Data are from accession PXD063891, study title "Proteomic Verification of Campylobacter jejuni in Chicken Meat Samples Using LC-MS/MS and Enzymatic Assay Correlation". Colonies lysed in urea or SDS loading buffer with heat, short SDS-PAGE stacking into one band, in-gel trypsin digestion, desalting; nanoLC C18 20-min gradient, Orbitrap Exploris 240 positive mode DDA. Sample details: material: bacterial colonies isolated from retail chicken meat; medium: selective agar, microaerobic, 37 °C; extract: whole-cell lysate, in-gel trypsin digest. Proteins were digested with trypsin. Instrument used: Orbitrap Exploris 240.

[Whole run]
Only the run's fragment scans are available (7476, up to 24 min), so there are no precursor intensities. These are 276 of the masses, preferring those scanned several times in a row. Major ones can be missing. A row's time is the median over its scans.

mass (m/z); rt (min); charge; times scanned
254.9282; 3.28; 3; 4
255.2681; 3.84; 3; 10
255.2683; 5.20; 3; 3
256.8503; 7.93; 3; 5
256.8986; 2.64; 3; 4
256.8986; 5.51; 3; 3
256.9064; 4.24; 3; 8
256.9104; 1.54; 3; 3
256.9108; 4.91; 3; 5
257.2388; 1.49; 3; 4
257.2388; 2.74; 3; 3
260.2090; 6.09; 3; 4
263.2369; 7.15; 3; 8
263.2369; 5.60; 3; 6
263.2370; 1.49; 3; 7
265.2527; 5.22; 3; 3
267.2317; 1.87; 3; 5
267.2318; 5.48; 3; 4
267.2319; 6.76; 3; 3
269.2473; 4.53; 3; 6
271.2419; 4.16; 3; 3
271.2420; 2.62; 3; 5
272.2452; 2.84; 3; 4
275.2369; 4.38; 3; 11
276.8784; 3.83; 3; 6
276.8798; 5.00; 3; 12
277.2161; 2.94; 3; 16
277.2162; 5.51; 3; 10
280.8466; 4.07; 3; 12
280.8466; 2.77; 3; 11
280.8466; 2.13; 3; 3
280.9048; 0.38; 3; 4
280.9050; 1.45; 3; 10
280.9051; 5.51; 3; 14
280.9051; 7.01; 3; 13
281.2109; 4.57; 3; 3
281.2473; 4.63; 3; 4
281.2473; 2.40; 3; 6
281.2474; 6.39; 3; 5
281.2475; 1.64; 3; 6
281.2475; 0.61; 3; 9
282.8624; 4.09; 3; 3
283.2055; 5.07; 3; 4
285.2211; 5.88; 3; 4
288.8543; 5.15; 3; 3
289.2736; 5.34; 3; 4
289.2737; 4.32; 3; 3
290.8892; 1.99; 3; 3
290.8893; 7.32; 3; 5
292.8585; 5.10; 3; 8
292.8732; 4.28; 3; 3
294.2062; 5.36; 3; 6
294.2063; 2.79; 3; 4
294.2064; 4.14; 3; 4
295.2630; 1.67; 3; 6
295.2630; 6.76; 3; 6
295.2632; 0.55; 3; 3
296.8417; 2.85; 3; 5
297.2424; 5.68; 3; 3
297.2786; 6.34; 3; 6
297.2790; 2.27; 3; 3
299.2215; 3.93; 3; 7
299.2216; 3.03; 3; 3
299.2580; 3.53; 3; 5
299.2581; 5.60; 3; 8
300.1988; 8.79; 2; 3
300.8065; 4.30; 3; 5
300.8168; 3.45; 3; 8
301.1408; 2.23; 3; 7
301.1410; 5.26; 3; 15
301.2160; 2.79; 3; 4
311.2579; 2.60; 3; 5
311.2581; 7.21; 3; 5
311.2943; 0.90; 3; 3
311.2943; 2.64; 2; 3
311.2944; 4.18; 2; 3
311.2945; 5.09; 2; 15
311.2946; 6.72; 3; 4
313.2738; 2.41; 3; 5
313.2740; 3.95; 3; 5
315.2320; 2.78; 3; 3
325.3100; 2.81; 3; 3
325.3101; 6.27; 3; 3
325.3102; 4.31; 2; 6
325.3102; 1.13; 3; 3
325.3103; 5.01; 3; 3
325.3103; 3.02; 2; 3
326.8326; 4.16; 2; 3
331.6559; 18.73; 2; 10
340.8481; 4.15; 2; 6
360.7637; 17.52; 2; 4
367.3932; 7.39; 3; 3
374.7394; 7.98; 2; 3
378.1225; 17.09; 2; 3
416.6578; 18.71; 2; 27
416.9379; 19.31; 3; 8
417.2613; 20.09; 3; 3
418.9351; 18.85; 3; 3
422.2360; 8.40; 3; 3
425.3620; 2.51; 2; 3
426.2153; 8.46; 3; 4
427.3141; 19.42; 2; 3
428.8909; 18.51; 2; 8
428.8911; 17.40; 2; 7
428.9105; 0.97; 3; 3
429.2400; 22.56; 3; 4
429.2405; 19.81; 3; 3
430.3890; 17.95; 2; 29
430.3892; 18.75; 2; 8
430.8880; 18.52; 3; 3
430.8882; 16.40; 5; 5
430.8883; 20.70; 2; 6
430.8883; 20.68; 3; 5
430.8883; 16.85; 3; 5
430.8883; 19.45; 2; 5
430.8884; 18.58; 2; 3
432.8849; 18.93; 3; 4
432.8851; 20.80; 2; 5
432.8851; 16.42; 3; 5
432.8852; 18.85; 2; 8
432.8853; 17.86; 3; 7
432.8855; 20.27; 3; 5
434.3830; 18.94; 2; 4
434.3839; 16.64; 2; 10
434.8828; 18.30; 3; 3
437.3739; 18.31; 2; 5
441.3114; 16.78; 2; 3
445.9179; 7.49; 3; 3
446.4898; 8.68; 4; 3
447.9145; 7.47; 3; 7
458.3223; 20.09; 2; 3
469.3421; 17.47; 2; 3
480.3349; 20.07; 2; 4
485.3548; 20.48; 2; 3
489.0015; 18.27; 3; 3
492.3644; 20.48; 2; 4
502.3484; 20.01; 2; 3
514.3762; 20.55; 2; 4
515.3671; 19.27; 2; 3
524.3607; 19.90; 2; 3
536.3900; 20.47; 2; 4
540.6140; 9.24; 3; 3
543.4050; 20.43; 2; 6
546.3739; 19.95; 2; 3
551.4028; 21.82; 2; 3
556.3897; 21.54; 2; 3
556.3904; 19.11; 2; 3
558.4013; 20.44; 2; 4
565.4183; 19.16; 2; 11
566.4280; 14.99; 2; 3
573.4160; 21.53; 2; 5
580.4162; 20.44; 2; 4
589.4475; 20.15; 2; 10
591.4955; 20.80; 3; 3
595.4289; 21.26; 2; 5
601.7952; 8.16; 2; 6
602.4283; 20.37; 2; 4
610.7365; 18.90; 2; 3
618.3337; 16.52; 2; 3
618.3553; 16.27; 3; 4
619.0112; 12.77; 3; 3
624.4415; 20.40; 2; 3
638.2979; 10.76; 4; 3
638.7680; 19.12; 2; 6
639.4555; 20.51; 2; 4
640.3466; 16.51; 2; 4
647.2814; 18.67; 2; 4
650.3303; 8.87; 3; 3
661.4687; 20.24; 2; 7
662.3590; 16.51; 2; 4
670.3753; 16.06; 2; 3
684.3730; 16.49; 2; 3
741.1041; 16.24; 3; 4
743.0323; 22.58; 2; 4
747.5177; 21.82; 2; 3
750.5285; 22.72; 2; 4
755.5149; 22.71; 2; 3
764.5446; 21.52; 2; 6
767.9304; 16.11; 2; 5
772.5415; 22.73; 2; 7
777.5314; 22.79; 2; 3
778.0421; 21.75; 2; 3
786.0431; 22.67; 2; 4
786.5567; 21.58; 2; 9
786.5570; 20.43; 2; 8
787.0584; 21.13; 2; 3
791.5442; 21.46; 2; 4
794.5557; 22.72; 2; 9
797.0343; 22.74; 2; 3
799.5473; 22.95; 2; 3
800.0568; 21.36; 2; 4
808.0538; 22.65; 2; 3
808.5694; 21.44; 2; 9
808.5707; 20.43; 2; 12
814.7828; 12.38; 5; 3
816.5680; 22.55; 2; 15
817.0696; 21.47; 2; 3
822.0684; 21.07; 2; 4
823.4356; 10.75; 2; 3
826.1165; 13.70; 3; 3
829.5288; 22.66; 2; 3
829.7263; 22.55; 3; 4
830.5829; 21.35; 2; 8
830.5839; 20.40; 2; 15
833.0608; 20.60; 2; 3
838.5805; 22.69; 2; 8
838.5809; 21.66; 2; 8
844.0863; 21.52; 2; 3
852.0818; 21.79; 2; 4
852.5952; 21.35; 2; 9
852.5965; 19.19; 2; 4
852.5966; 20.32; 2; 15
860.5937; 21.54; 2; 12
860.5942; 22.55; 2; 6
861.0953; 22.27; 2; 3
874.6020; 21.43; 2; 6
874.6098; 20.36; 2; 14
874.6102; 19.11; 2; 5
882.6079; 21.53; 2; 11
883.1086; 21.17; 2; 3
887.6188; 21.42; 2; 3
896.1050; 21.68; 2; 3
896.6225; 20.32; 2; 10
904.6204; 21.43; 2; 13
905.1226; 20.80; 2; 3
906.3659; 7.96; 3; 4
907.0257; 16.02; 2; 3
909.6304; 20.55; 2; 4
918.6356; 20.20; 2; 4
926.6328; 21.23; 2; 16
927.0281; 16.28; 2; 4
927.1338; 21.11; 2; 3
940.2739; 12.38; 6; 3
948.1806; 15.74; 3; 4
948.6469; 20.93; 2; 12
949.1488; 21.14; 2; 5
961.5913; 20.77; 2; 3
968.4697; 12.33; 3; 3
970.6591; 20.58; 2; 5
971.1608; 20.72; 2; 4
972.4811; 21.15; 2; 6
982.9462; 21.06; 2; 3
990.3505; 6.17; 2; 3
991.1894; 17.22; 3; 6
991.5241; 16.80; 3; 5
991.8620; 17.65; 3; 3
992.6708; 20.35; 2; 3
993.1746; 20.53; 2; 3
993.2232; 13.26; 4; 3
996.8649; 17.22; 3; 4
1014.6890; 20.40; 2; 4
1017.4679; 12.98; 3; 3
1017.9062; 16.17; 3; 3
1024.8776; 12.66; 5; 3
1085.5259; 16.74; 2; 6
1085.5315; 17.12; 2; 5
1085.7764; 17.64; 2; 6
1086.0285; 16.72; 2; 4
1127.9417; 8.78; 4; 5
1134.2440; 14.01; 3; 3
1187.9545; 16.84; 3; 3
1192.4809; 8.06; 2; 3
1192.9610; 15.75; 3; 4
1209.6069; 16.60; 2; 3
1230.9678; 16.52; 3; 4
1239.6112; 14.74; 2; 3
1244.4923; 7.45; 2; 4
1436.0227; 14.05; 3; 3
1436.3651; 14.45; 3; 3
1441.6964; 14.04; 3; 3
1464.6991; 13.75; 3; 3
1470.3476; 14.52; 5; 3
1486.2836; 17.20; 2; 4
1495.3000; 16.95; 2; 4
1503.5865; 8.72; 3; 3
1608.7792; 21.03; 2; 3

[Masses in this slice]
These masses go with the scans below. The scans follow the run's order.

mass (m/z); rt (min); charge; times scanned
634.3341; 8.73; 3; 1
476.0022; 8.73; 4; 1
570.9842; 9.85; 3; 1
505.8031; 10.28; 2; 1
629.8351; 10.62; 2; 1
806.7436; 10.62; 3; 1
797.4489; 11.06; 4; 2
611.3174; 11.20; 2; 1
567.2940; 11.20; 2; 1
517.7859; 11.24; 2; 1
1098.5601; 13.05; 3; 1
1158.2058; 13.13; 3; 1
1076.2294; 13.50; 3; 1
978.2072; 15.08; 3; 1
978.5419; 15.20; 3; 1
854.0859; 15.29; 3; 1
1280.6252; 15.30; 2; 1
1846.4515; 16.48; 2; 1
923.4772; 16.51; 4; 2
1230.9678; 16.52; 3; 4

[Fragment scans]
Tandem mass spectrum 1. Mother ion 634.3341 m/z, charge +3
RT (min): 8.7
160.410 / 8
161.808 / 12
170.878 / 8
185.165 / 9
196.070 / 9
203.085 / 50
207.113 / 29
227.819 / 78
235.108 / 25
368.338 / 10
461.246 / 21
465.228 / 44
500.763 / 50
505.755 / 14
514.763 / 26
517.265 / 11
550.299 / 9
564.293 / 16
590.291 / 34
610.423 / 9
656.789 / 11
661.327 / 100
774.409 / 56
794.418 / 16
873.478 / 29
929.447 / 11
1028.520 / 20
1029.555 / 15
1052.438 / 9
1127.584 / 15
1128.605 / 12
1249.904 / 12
Matched peaks: y4 461.25 | y5 590.29 | y6 661.33 | y7 774.41 | y8 873.48 | b2 235.11 | b9 929.45 | b9^2+ 465.23 | b10 1028.52 | b10^2+ 514.76 | b11 1127.58 | b11^2+ 564.29 | b10-H2O^2+ 505.76 | a2 207.11
Peptide: AYTKAHAEGVVIAEATNR
Chance of being right: 0.90
Other possibilities: none close

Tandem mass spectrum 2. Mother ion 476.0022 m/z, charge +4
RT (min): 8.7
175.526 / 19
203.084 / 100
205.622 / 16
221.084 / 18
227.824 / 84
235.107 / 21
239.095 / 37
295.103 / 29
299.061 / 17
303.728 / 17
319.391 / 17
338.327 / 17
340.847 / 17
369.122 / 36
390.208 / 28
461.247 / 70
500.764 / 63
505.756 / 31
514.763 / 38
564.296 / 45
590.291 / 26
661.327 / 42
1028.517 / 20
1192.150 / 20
The same neutral mass as scan 1, at another charge and at about the same time. Recurring here: that scan's b2, b10, b10^2+, b11^2+, y4, y5 and y6.
Matched peaks: y3 390.21 | y4 461.25 | y5 590.29 | y6 661.33 | b2 235.11 | b10 1028.52 | b10^2+ 514.76 | b11^2+ 564.30 | b10-H2O^2+ 505.76
Peptide: AYTKAHAEGVVIAEATNR
Chance of being right: 0.90
Other possibilities: none close

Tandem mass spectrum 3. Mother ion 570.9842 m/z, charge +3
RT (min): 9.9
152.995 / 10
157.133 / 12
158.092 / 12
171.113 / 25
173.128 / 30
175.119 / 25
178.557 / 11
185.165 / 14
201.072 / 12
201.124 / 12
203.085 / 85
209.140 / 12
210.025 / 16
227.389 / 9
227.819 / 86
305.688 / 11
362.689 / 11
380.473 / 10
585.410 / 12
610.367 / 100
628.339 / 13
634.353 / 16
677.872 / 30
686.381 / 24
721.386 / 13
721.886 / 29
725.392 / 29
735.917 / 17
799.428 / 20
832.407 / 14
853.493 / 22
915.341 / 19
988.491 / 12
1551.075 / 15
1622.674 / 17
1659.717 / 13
Matched peaks: y1 175.12 | y6 610.37 | y6^2+ 305.69 | y7 725.39 | y8 853.49 | y12^2+ 634.35 | y13^2+ 677.87 | y14^2+ 721.39 | y16^2+ 799.43 | b2 171.11 | b13^2+ 628.34 | y1-NH3 158.09
Peptide: LGVSSTVDVKDPGALPR
Chance of being right: 0.99
Other possibilities: none close

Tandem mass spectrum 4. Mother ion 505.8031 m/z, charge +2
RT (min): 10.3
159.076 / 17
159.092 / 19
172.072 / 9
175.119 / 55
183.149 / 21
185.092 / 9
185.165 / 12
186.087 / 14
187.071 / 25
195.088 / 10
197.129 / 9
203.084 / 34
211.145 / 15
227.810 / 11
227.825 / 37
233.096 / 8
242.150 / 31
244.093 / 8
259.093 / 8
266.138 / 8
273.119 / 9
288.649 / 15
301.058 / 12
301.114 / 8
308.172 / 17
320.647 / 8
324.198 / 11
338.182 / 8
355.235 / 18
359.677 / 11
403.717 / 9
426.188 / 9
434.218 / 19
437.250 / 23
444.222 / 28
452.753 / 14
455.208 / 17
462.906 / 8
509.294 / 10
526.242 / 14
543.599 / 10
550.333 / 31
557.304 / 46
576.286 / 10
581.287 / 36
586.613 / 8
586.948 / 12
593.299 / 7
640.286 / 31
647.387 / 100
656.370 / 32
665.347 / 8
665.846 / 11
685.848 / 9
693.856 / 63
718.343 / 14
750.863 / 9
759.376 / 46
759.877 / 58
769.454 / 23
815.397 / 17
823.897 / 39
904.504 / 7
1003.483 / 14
Matched peaks: y1 175.12 | y4 444.22 | y5 557.30 | y6 656.37 | y7 769.45 | b3 242.15 | b4 355.24 | y2-NH3 273.12
Peptide: AAVLVIGPDR
Chance of being right: 0.99
Other possibilities: none close

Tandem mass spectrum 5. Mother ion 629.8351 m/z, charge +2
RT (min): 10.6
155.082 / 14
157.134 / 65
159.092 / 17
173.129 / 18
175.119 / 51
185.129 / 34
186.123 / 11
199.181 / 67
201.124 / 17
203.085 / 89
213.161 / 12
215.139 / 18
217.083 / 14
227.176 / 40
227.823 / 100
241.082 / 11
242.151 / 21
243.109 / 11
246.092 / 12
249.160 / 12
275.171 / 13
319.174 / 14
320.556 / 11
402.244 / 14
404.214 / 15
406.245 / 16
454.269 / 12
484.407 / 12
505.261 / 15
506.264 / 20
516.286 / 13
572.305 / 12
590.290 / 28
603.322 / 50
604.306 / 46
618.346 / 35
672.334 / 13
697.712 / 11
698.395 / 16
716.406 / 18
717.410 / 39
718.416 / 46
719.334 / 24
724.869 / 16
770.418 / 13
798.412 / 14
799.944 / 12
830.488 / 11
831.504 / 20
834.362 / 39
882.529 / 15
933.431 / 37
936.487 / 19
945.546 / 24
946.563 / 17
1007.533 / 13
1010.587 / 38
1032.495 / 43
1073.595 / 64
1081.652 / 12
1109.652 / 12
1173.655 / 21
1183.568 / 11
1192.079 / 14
Matched peaks: y1 175.12 | y3 319.17 | y6 604.31 | y7 719.33 | y8 834.36 | y9 933.43 | y10 1032.50 | b2 227.18 | a2 199.18
Peptide: LLVVDDVADSGR
Chance of being right: 0.99
Other possibilities: none close

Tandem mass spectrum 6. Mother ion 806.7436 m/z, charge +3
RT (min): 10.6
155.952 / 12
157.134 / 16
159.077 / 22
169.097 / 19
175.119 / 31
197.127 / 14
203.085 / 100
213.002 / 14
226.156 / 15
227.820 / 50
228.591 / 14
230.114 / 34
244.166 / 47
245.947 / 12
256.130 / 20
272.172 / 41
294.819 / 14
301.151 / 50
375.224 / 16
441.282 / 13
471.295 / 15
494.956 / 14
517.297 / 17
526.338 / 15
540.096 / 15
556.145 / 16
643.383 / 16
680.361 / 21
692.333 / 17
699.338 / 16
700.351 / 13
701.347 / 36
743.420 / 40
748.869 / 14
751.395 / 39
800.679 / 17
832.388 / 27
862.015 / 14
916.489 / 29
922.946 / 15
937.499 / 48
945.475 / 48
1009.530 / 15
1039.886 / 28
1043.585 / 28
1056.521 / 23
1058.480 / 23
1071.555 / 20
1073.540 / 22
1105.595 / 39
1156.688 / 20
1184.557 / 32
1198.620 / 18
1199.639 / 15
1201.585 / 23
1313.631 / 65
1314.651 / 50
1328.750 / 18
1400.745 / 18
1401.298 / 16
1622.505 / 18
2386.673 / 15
Matched peaks: y3 375.22 | y5 517.30 | y6 680.36 | y7 751.40 | y9 937.50 | y11 1105.60 | b10 1056.52 | b13 1313.63
Peptide: VGVETVRGEEAADPASVAYAAVEK
Chance of being right: 0.90
Other possibilities: none close

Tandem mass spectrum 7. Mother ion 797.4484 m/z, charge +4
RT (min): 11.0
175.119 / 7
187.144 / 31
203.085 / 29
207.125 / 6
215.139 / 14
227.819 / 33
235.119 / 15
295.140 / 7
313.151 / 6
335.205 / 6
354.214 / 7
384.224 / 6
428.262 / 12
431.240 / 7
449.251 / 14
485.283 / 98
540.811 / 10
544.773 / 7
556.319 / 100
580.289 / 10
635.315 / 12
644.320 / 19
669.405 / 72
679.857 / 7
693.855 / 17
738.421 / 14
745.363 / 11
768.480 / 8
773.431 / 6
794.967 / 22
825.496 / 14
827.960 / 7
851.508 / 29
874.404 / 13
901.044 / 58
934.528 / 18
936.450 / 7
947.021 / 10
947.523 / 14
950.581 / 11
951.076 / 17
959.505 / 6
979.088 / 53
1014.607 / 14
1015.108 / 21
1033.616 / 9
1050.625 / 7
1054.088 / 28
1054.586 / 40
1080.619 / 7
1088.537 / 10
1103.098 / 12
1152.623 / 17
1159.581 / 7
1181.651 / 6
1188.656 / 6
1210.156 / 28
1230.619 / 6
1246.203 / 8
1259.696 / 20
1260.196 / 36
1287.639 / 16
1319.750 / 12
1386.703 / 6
Matched peaks: y1 175.12 | y4 428.26 | y5 485.28 | y6 556.32 | y7 669.41 | y7^2+ 335.21 | y8 768.48 | y9 825.50 | y12 1080.62 | y12^2+ 540.81 | y15 1319.75 | y16^2+ 738.42 | y17^2+ 794.97 | y18^2+ 851.51 | y19^2+ 901.04 | y20^2+ 950.58 | y21^2+ 979.09 | y22^2+ 1014.61 | b2 215.14 | b4 449.25 | b7 773.43 | b9 959.51 | b10 1088.54 | b10^2+ 544.77 | b11 1159.58 | b11^2+ 580.29 | b12 1230.62 | b13 1287.64 | b13^2+ 644.32 | b14 1386.70 | b14^2+ 693.86 | b18^2+ 934.53 | b21^2+ 1054.09 | b24^2+ 1181.65 | b25^2+ 1210.16 | b26^2+ 1259.70 | y3-NH3 354.21 | b4-H2O 431.24 | b13-H2O^2+ 635.32 | a2 187.14 | internal PH-CO 207.13 | internal PH 235.12 | internal PGTG 313.15 | y20^2+ isotope 951.08 | y22^2+ isotope 1015.11 | b21^2+ isotope 1054.59 | b26^2+ isotope 1260.20
Peptide: TIPHPVQGEEAAGVVLLRPAAPGTGVIAGGPVR
Chance of being right: 0.99
Other possibilities: none close

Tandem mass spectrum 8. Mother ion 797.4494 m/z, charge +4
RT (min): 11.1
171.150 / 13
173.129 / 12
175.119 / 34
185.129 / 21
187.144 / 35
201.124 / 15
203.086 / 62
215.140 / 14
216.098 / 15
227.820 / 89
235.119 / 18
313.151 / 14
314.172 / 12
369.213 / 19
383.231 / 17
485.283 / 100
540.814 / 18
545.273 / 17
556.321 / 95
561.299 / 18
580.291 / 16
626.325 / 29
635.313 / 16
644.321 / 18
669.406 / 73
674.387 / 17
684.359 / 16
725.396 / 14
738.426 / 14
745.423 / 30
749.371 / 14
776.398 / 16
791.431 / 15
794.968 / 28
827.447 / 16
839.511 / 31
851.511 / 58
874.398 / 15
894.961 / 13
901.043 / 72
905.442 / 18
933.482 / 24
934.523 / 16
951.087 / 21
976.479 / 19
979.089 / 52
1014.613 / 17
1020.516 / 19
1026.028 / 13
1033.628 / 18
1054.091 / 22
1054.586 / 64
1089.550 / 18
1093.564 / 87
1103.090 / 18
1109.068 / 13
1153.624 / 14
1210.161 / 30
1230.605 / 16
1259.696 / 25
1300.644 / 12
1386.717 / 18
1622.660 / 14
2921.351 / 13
Same precursor as scan 7 and at about the same time. Recurring here: that scan's y7, y12^2+, y16^2+, y17^2+, y18^2+, y19^2+, y21^2+ and y22^2+.
Matched peaks: y1 175.12 | y5 485.28 | y6 556.32 | y7 669.41 | y12^2+ 540.81 | y16^2+ 738.43 | y17^2+ 794.97 | y18^2+ 851.51 | y19^2+ 901.04 | y21^2+ 979.09 | y22^2+ 1014.61 | b2 215.14 | b11^2+ 580.29 | b12 1230.61 | b13^2+ 644.32 | b18^2+ 934.52 | b21^2+ 1054.09 | b25^2+ 1210.16 | b26^2+ 1259.70 | b13-H2O^2+ 635.31 | a2 187.14 | internal IA 185.13 | internal GTG 216.10 | internal PH 235.12 | internal PGTG 313.15
Peptide: TIPHPVQGEEAAGVVLLRPAAPGTGVIAGGPVR
Chance of being right: 0.90
Other possibilities: none close

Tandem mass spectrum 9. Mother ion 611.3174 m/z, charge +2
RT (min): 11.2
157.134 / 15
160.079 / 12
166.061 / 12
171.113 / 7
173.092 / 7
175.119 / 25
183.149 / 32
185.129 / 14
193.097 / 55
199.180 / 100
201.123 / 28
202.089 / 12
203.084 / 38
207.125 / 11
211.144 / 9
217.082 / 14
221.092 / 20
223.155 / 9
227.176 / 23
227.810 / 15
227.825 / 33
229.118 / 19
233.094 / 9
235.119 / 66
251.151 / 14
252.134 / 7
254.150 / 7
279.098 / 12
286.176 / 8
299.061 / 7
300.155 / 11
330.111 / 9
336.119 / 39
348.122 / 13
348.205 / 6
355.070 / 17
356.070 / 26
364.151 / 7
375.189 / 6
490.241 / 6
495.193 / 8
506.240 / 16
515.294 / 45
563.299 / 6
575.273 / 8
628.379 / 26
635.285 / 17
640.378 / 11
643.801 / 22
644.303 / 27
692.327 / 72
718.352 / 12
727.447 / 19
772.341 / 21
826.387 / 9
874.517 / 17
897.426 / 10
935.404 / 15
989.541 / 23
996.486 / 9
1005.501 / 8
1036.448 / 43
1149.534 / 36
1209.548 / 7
Matched peaks: y1 175.12 | y5 515.29 | y6 628.38 | y7 727.45 | y8 874.52 | y9 989.54 | b2 233.09 | b3 348.12 | b4 495.19 | b3-H2O 330.11
Peptide: MTDFVIPSGVR
Chance of being right: 0.99
Other possibilities: none close

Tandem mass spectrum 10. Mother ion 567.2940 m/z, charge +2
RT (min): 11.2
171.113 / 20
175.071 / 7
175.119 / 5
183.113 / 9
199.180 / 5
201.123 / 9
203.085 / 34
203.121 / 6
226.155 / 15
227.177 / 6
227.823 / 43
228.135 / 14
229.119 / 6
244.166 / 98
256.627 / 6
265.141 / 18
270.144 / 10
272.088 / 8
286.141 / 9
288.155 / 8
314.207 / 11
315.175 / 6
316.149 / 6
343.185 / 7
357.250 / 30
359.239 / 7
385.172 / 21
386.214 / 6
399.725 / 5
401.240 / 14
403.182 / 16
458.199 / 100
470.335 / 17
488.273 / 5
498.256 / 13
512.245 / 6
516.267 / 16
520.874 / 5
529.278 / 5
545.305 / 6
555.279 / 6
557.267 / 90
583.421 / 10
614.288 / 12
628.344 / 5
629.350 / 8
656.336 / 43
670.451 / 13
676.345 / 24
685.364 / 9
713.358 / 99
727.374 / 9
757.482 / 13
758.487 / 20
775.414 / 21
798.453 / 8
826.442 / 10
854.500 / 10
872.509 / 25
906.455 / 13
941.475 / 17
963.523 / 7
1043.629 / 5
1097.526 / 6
Matched peaks: y1 175.12 | y3 359.24 | y5 545.31 | y6 676.35 | y7 775.41 | y8 906.46 | b3 228.14
Peptide: GAVMVMADLAR
Chance of being right: 0.90
Other possibilities: none close
Looks chimeric with: GREDVVGLDSSIILPK, charge 3, m/z 566.65; its peaks: y2 244.17 | y3 357.25 | b4 458.20 | y4 470.34 | b5 557.27 | y5 583.42 | b6 656.34 | y6 670.45 | b7 713.36 | y7 757.48 | b8 826.44 | y8 872.51 | b9 941.48

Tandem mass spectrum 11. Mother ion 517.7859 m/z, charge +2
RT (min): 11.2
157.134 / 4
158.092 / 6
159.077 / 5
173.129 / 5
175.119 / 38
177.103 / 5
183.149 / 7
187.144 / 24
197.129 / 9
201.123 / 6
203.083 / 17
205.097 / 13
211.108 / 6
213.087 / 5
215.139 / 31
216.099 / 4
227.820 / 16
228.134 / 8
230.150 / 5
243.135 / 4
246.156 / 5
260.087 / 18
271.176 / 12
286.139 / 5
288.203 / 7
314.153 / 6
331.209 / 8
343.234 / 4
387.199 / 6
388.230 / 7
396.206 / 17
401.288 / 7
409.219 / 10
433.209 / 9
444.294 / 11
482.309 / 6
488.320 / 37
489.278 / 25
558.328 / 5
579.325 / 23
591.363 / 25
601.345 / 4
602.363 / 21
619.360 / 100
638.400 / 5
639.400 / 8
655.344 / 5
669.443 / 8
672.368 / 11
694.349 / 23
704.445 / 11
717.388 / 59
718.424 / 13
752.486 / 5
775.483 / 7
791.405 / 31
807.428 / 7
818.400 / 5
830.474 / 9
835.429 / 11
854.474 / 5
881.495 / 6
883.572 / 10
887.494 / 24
Matched peaks: y1 175.12 | y2 246.16 | y4 388.23 | y5 489.28 | y6 602.36 | y7 717.39 | y8 830.47 | y9 887.49 | b2 205.10 | b4 433.21 | y1-NH3 158.09 | a2 177.10 | internal GID 286.14
Peptide: FGIDLTAAAR
Chance of being right: 0.99
Other possibilities: none close

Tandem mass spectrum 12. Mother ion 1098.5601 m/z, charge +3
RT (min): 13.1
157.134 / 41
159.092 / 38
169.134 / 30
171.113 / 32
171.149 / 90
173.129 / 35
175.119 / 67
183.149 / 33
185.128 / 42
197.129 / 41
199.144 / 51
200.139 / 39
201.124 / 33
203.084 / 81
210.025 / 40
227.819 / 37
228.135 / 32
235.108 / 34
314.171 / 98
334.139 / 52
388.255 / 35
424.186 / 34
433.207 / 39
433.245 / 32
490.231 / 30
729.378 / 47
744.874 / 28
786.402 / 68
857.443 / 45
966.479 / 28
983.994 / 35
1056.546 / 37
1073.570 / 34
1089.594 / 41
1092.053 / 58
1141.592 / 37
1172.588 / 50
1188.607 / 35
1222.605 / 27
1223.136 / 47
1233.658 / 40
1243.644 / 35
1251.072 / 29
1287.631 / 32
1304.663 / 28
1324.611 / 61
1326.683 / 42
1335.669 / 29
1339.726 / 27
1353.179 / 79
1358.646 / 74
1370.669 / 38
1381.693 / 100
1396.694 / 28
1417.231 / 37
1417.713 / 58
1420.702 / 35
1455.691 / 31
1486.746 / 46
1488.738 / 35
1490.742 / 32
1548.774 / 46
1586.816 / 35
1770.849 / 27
Matched peaks: y4 388.26 | y7 729.38 | y8 786.40 | y9 857.44 | y12 1172.59 | y13 1287.63 | y14 1358.65 | y15 1486.75 | y21^2+ 1056.55 | y22^2+ 1092.05 | y23^2+ 1141.59 | y24^2+ 1223.14 | y25^2+ 1304.66 | y26^2+ 1353.18 | y27^2+ 1381.69 | y28^2+ 1417.23 | y29^2+ 1490.74 | b2 199.14 | b3 314.17 | a2 171.15 | internal VAG 228.14 | internal DFA 334.14 | internal PYY 424.19 | internal VDFA 433.21
Peptide: VVDFAGPYYVAGQDLLVKADSDIAGPEDLAGK
Chance of being right: 0.99
Other possibilities: none close

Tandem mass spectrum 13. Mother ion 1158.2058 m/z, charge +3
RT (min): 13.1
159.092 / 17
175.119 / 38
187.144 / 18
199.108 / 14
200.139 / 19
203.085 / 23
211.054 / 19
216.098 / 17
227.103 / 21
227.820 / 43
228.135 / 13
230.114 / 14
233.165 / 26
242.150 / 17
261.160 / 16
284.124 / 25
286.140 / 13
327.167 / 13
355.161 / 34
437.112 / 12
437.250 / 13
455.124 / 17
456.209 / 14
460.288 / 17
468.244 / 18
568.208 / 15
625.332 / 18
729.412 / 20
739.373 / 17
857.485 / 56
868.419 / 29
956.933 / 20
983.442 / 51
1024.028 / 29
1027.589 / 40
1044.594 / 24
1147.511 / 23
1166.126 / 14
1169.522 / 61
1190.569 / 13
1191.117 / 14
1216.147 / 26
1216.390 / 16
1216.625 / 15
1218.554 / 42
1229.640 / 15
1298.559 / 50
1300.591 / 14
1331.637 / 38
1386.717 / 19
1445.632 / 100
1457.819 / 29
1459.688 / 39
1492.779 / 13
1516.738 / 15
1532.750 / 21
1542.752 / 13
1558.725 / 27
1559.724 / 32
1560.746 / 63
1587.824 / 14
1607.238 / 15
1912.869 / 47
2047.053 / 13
Matched peaks: y1 175.12 | y3 437.25 | y5 625.33 | y6 739.37 | y7 868.42 | y8 983.44 | y9 1169.52 | y10 1298.56 | y11 1445.63 | y12 1558.73 | y16 1912.87 | y16^2+ 956.93 | b2 261.16 | b9 1147.51 | b10 1218.55 | b11 1331.64 | b12 1459.69 | b13 1560.75 | a2 233.17 | a13 1532.75 | internal TP 199.11 | internal PE 227.10 | internal QT 230.11 | internal LQ 242.15 | internal PEG 284.12 | internal QTP 327.17 | internal PEGA 355.16 | internal QTPE 456.21 | internal PEGAI 468.24 | imm(W) 159.09 | y12 isotope 1559.72
Peptide: IFDGDERWQALQTPEGAIFEWDENSTYVR
Chance of being right: 0.99
Other possibilities: none close

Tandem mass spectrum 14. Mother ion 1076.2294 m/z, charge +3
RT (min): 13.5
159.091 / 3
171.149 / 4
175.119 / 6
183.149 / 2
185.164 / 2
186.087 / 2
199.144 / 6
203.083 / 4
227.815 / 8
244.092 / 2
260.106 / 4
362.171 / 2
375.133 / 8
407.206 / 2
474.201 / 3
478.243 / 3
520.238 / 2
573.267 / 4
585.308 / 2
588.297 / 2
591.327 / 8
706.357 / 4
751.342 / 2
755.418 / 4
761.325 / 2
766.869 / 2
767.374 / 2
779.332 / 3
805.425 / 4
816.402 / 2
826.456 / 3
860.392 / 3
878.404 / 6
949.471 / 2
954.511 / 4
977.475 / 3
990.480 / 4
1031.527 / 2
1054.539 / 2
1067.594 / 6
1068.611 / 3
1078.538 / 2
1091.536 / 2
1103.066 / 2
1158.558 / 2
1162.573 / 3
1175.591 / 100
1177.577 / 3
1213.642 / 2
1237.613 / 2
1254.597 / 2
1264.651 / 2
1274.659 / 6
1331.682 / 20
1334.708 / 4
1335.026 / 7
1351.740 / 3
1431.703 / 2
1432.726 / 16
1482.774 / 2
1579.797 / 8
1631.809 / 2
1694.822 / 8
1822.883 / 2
Matched peaks: y1 175.12 | y6 585.31 | y8 755.42 | y9 826.46 | y10 954.51 | y11 1067.59 | y14 1351.74 | y15 1482.77 | b15^2+ 766.87 | b16 1631.81 | b16^2+ 816.40 | y14-NH3 1334.71 | b15^2+ isotope 767.37
Peptide: GALDRAGISGDQVEYVIMGQVLQAGLGQGPAR
Chance of being right: 0.90
Other possibilities: none close

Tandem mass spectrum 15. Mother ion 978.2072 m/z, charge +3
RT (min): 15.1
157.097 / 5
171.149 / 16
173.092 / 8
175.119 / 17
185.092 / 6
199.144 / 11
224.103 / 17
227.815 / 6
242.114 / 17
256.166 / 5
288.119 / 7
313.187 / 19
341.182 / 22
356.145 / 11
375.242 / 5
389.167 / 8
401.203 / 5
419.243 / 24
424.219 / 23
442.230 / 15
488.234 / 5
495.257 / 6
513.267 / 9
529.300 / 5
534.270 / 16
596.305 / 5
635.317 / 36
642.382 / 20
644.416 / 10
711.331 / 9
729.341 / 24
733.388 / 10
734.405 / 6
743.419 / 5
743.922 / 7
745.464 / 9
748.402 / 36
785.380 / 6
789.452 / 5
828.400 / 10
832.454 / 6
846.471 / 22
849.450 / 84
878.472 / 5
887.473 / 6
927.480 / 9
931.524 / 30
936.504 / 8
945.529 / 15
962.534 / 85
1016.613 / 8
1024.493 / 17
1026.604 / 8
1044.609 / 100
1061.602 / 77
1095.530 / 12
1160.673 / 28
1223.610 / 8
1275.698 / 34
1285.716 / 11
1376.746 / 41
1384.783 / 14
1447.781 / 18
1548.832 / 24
Matched peaks: y1 175.12 | y3 419.24 | y4 534.27 | y5 635.32 | y6 748.40 | y7 849.45 | y8 962.53 | y9 1061.60 | y10 1160.67 | y11 1275.70 | y12 1376.75 | y13 1447.78 | y14 1548.83 | b2 199.14 | b3 256.17 | b6 644.42 | b7 745.46 | b9 931.52 | b10 1044.61 | b13 1285.72 | b14 1384.78 | b15^2+ 743.42 | b19^2+ 936.50 | y17-H2O^2+ 887.47 | b10-H2O 1026.60 | a2 171.15 | a10 1016.61 | internal VG 157.10 | internal TA 173.09 | internal PS 185.09 | internal PSG-H2O 224.10 | internal PSG 242.11 | internal TGE 288.12 | internal PSGV 341.18 | internal TATD 389.17 | internal LTGE 401.20 | internal PSGVT 442.23 | internal PSGVTA 513.27 | b15^2+ isotope 743.92
Peptide: VVGFKLTGEIPSGVTATDVVLTITDMLR
Chance of being right: 0.99
Other possibilities: none close

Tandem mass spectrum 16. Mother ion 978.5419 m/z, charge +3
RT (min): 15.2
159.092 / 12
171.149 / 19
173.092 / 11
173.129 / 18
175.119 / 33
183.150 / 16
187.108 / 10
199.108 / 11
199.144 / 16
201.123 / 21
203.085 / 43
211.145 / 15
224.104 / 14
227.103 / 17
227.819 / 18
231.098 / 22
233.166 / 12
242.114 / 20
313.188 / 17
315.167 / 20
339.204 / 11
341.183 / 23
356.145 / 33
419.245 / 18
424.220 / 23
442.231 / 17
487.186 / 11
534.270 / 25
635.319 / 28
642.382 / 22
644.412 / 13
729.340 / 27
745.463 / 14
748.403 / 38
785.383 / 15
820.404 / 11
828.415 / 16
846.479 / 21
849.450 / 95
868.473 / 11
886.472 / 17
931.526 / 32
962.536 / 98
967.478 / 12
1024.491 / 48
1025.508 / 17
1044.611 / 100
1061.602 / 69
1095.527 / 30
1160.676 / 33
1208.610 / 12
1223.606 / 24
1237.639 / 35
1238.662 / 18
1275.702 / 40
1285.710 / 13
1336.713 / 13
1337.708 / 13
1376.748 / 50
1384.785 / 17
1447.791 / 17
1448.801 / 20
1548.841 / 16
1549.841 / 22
Matched peaks: y1 175.12 | y3 419.25 | y4 534.27 | y5 635.32 | y6 748.40 | y7 849.45 | y8 962.54 | y9 1061.60 | y10 1160.68 | y11 1275.70 | y12 1376.75 | y13 1447.79 | y14 1548.84 | b2 199.14 | b6 644.41 | b7 745.46 | b9 931.53 | b10 1044.61 | b13 1285.71 | b14 1384.79 | a2 171.15 | internal TA 173.09 | internal VT-CO 173.13 | internal IP-CO 183.15 | internal VT 201.12 | internal IP 211.15 | internal PSG-H2O 224.10 | internal PSG 242.11 | internal PSGV 341.18 | internal PSGVT 442.23 | y13 isotope 1448.80 | y14 isotope 1549.84
Peptide: VVGFKLTGEIPSGVTATDVVLTITDMLR via the M+1 peak
Chance of being right: 0.99
Other possibilities: none close

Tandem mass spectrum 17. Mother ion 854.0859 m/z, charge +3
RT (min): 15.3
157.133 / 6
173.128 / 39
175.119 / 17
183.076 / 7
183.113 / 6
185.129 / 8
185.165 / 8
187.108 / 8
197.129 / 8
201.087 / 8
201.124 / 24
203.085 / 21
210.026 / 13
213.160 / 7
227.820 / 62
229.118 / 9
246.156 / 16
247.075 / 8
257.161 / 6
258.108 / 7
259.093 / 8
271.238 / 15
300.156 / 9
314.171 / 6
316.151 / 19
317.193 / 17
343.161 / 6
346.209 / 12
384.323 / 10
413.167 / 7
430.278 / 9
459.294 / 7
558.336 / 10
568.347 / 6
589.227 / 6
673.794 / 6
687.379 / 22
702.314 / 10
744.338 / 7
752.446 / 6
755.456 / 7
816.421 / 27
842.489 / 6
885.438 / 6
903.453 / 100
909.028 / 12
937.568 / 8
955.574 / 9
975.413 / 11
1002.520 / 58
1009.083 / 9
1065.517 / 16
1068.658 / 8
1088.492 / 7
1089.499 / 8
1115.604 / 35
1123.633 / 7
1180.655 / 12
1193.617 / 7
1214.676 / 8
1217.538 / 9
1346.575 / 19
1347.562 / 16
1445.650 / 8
Matched peaks: y1 175.12 | y2 246.16 | y3 317.19 | y4 430.28 | y5 558.34 | y6 687.38 | y7 816.42 | y8 903.45 | y9 1002.52 | y10 1115.60 | y11 1214.68 | b2 247.08 | b5 589.23 | b6 702.31 | b9 975.41 | b10 1088.49 | b11 1217.54 | b12 1346.58 | b13 1445.65 | y8-H2O 885.44 | internal IA-CO 157.13 | internal IA 185.13 | internal VL-CO 185.17 | internal VS 187.11 | internal DI-CO 201.12 | internal VL 213.16 | internal DI 229.12 | internal EQ 258.11 | internal EE 259.09 | internal VSE 316.15 | internal DIN 343.16 | b10 isotope 1089.50
Peptide: MDINDLGTDIEEVLVSEEQIAAR
Chance of being right: 0.99
Other possibilities: none close

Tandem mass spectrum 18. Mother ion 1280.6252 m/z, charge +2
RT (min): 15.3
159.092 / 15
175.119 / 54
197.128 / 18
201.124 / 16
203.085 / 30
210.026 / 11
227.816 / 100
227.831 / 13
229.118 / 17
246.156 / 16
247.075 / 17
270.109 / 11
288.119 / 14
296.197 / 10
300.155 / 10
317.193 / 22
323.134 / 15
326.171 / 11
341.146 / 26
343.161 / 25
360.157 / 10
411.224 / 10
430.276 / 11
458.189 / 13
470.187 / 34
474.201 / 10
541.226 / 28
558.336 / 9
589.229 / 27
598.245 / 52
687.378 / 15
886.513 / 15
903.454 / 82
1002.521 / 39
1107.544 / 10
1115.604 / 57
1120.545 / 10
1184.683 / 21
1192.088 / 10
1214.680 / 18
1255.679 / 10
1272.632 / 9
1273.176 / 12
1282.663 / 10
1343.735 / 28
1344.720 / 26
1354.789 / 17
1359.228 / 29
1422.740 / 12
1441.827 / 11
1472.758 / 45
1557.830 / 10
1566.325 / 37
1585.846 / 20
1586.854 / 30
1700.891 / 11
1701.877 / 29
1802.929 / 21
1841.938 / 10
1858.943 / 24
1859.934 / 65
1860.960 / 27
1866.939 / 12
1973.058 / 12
The same neutral mass as scan 17, in a different charge state and at about the same time. The peaks in common include that scan's y3, y4, y5, y6, y8, y9, y10 and y11.
Matched peaks: y1 175.12 | y2 246.16 | y3 317.19 | y4 430.28 | y5 558.34 | y6 687.38 | y8 903.45 | y9 1002.52 | y10 1115.60 | y11 1214.68 | y13 1472.76 | y14 1585.85 | y17 1858.94 | b2 247.08 | b3 360.16 | b4 474.20 | b5 589.23 | internal DIN 343.16 | internal DIND 458.19 | y14 isotope 1586.85
Peptide: MDINDLGTDIEEVLVSEEQIAAR
Chance of being right: 0.99
Other possibilities: none close

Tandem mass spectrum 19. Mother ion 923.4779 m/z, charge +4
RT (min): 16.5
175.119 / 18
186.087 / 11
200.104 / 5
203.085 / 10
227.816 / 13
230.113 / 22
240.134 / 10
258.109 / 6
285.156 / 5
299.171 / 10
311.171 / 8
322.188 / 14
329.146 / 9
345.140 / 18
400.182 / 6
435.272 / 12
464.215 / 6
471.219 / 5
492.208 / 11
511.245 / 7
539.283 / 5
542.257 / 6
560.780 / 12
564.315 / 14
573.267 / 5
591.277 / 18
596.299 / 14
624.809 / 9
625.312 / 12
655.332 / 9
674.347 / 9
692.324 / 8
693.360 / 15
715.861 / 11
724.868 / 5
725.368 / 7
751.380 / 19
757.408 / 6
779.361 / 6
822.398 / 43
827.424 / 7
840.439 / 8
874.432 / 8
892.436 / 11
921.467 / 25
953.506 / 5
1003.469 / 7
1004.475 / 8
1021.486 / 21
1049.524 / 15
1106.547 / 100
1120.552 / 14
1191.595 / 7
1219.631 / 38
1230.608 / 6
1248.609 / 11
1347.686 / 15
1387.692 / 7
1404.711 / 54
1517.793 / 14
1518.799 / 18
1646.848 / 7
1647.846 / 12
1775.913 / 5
Matched peaks: y1 175.12 | y2 322.19 | y3 435.27 | y4 564.32 | y5 693.36 | y6 822.40 | y7 921.47 | y8 1049.52 | y9 1106.55 | y10 1219.63 | y11^2+ 674.35 | y12 1404.71 | y13 1517.79 | y14 1646.85 | b2 230.11 | b3 345.14 | b4 492.21 | b5 591.28 | b6 692.32 | b7 779.36 | b8 892.44 | b9 1021.49 | b10 1120.55 | b11 1191.60 | b12 1248.61 | b13 1347.69 | y12-NH3 1387.69 | b5-H2O 573.27 | b8-H2O 874.43 | b9-H2O 1003.47 | b12-H2O 1230.61 | a4 464.22 | internal GQ 186.09 | internal AQ 200.10 | internal QE 258.11 | internal GQV 285.16 | internal IGQ 299.17 | internal AQE 329.15 | internal AAQE 400.18 | b9-H2O isotope 1004.48 | y13 isotope 1518.80 | y14 isotope 1647.85
Peptide: TQDFVTSLEVAGVTAIAAAAQEIGQLGQVEEELFR
Chance of being right: 0.98
Other possibilities: none close

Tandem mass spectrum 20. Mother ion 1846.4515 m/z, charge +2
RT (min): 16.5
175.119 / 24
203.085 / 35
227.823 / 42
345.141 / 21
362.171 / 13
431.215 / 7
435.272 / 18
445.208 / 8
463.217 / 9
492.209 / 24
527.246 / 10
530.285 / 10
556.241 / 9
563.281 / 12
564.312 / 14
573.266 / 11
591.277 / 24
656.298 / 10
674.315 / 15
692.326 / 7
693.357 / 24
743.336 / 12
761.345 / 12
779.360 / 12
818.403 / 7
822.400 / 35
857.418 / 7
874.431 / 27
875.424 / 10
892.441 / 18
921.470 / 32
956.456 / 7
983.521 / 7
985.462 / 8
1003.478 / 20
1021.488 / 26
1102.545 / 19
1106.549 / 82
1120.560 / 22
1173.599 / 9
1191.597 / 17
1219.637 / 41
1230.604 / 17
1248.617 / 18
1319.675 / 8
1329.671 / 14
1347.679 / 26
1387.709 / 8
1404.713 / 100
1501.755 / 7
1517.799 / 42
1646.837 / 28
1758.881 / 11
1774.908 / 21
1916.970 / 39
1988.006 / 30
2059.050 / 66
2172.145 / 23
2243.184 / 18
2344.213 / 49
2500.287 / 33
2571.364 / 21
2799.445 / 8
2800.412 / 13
Matched peaks: y1 175.12 | y3 435.27 | y4 564.31 | y5 693.36 | y6 822.40 | y7 921.47 | y9 1106.55 | y10 1219.64 | y12 1404.71 | y13 1517.80 | y14 1646.84 | y18 1988.01 | y19 2059.05 | y20 2172.15 | y21 2243.18 | y24 2500.29 | y25 2571.36 | y27 2799.45 | b3 345.14 | b4 492.21 | b5 591.28 | b6 692.33 | b7 779.36 | b8 892.44 | b9 1021.49 | b10 1120.56 | b11 1191.60 | b12 1248.62 | b13 1347.68 | b18 1774.91 | b24 2344.21 | b5-H2O 573.27 | b6-H2O 674.32 | b7-H2O 761.35 | b8-H2O 874.43 | b8-NH3 875.42 | b9-H2O 1003.48 | b10-H2O 1102.55 | b12-H2O 1230.60 | b13-H2O 1329.67 | b15-H2O 1501.76 | a5 563.28 | internal DFV 362.17 | internal TSLE 431.22 | internal DFVT 463.22
Peptide: TQDFVTSLEVAGVTAIAAAAQEIGQLGQVEEELFR via the M+1 peak
Chance of being right: 0.50
Other possibilities: TQDFVTSLEVAGVTAIAAAAQELGQLGQVEEEIFR via the M+1 peak, probability 0.50

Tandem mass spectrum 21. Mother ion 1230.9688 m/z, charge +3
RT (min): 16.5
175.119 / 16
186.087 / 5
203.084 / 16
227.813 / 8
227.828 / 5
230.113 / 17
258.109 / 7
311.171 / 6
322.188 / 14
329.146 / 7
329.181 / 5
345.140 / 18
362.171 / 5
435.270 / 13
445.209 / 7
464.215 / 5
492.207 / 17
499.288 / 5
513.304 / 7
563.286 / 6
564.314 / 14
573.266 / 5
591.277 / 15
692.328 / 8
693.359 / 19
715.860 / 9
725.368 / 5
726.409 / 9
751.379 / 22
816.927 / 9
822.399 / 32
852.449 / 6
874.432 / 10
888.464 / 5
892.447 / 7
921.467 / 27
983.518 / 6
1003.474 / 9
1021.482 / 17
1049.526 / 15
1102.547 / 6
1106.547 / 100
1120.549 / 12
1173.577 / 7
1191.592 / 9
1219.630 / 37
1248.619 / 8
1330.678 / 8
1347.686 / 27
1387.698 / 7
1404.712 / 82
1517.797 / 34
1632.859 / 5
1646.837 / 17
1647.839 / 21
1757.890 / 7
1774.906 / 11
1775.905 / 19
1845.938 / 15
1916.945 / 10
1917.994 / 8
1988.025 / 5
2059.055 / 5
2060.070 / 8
The same neutral mass as scan 19, at another charge and at about the same time. Recurring here: that scan's y6, y7, y8, y9, y10, y12, y13 and y14.
Matched peaks: y1 175.12 | y2 322.19 | y3 435.27 | y4 564.31 | y5 693.36 | y6 822.40 | y7 921.47 | y8 1049.53 | y9 1106.55 | y10 1219.63 | y12 1404.71 | y13 1517.80 | y14 1646.84 | y18 1988.03 | y19 2059.06 | b2 230.11 | b3 345.14 | b4 492.21 | b5 591.28 | b6 692.33 | b8 892.45 | b9 1021.48 | b10 1120.55 | b11 1191.59 | b12 1248.62 | b13 1347.69 | b16 1632.86 | b18 1774.91 | b19 1845.94 | y12-NH3 1387.70 | b5-H2O 573.27 | b8-H2O 874.43 | b9-H2O 1003.47 | b10-H2O 1102.55 | b11-H2O 1173.58 | b18-NH3 1757.89 | a4 464.22 | a5 563.29 | internal GQ 186.09 | internal QE 258.11 | internal AQE 329.15 | internal AGVT 329.18 | internal DFV 362.17 | y14 isotope 1647.84 | b18 isotope 1775.91 | y19 isotope 2060.07
Peptide: TQDFVTSLEVAGVTAIAAAAQEIGQLGQVEEELFR
Chance of being right: 0.98
Other possibilities: none close

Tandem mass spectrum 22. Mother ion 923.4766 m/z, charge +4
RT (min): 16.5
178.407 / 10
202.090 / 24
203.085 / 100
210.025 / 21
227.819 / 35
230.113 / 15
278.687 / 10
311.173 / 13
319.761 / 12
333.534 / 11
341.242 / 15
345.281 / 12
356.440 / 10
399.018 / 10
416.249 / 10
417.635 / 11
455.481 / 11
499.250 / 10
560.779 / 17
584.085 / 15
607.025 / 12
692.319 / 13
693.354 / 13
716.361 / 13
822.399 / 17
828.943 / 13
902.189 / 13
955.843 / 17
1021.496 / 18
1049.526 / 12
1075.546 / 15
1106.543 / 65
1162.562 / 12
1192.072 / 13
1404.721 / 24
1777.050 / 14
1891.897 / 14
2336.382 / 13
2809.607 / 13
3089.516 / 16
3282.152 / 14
The same precursor as scan 19 and at about the same time. Shared peaks include scan 19's b2, b6, b9, y5, y6, y8, y9 and y12.
Matched peaks: y5 693.35 | y6 822.40 | y8 1049.53 | y9 1106.54 | y12 1404.72 | b2 230.11 | b6 692.32 | b9 1021.50
Peptide: TQDFVTSLEVAGVTAIAAAAQEIGQLGQVEEELFR
Chance of being right: 0.60
Other possibilities: another sequence or form, probability 0.40

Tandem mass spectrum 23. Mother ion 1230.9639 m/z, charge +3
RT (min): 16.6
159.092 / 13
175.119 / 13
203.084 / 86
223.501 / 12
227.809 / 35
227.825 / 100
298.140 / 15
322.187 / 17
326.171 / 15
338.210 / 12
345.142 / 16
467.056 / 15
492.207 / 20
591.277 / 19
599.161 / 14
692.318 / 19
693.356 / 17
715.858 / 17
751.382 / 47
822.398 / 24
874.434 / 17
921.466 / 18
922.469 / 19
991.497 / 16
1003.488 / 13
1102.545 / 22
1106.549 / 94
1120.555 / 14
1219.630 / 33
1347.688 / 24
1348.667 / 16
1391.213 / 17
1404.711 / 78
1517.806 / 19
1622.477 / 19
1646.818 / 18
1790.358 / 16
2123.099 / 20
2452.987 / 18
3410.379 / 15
Same neutral mass as scan 19, at another charge and at about the same time. Recurring here: scan 19's y2, y5, y6, y7, y9, y10, y12 and y13.
Matched peaks: y1 175.12 | y2 322.19 | y5 693.36 | y6 822.40 | y7 921.47 | y9 1106.55 | y10 1219.63 | y12 1404.71 | y13 1517.81 | b3 345.14 | b4 492.21 | b5 591.28 | b6 692.32 | b10 1120.56 | b13 1347.69 | y27-H2O^2+ 1391.21 | b8-H2O 874.43 | b10-H2O 1102.55 | y7 isotope 922.47
Peptide: TQDFVTSLEVAGVTAIAAAAQEIGQLGQVEEELFR
Chance of being right: 0.90
Other possibilities: none close

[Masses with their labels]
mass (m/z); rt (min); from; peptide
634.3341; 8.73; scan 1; AYTKAHAEGVVIAEATNR
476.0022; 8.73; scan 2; AYTKAHAEGVVIAEATNR
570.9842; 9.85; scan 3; LGVSSTVDVKDPGALPR
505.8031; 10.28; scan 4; AAVLVIGPDR
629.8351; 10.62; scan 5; LLVVDDVADSGR
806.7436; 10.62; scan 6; VGVETVRGEEAADPASVAYAAVEK
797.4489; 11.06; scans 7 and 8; TIPHPVQGEEAAGVVLLRPAAPGTGVIAGGPVR
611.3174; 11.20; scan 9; MTDFVIPSGVR
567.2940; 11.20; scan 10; GAVMVMADLAR
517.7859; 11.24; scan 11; FGIDLTAAAR
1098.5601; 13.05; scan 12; VVDFAGPYYVAGQDLLVKADSDIAGPEDLAGK
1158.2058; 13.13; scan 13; IFDGDERWQALQTPEGAIFEWDENSTYVR
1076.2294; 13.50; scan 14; GALDRAGISGDQVEYVIMGQVLQAGLGQGPAR
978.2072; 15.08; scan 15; VVGFKLTGEIPSGVTATDVVLTITDMLR
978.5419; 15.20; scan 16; VVGFKLTGEIPSGVTATDVVLTITDMLR via the M+1 peak
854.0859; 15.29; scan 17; MDINDLGTDIEEVLVSEEQIAAR
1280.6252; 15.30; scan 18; MDINDLGTDIEEVLVSEEQIAAR
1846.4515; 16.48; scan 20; TQDFVTSLEVAGVTAIAAAAQEIGQLGQVEEELFR via the M+1 peak (I or L uncertain)
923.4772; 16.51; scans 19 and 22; TQDFVTSLEVAGVTAIAAAAQEIGQLGQVEEELFR
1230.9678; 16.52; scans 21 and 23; TQDFVTSLEVAGVTAIAAAAQEIGQLGQVEEELFR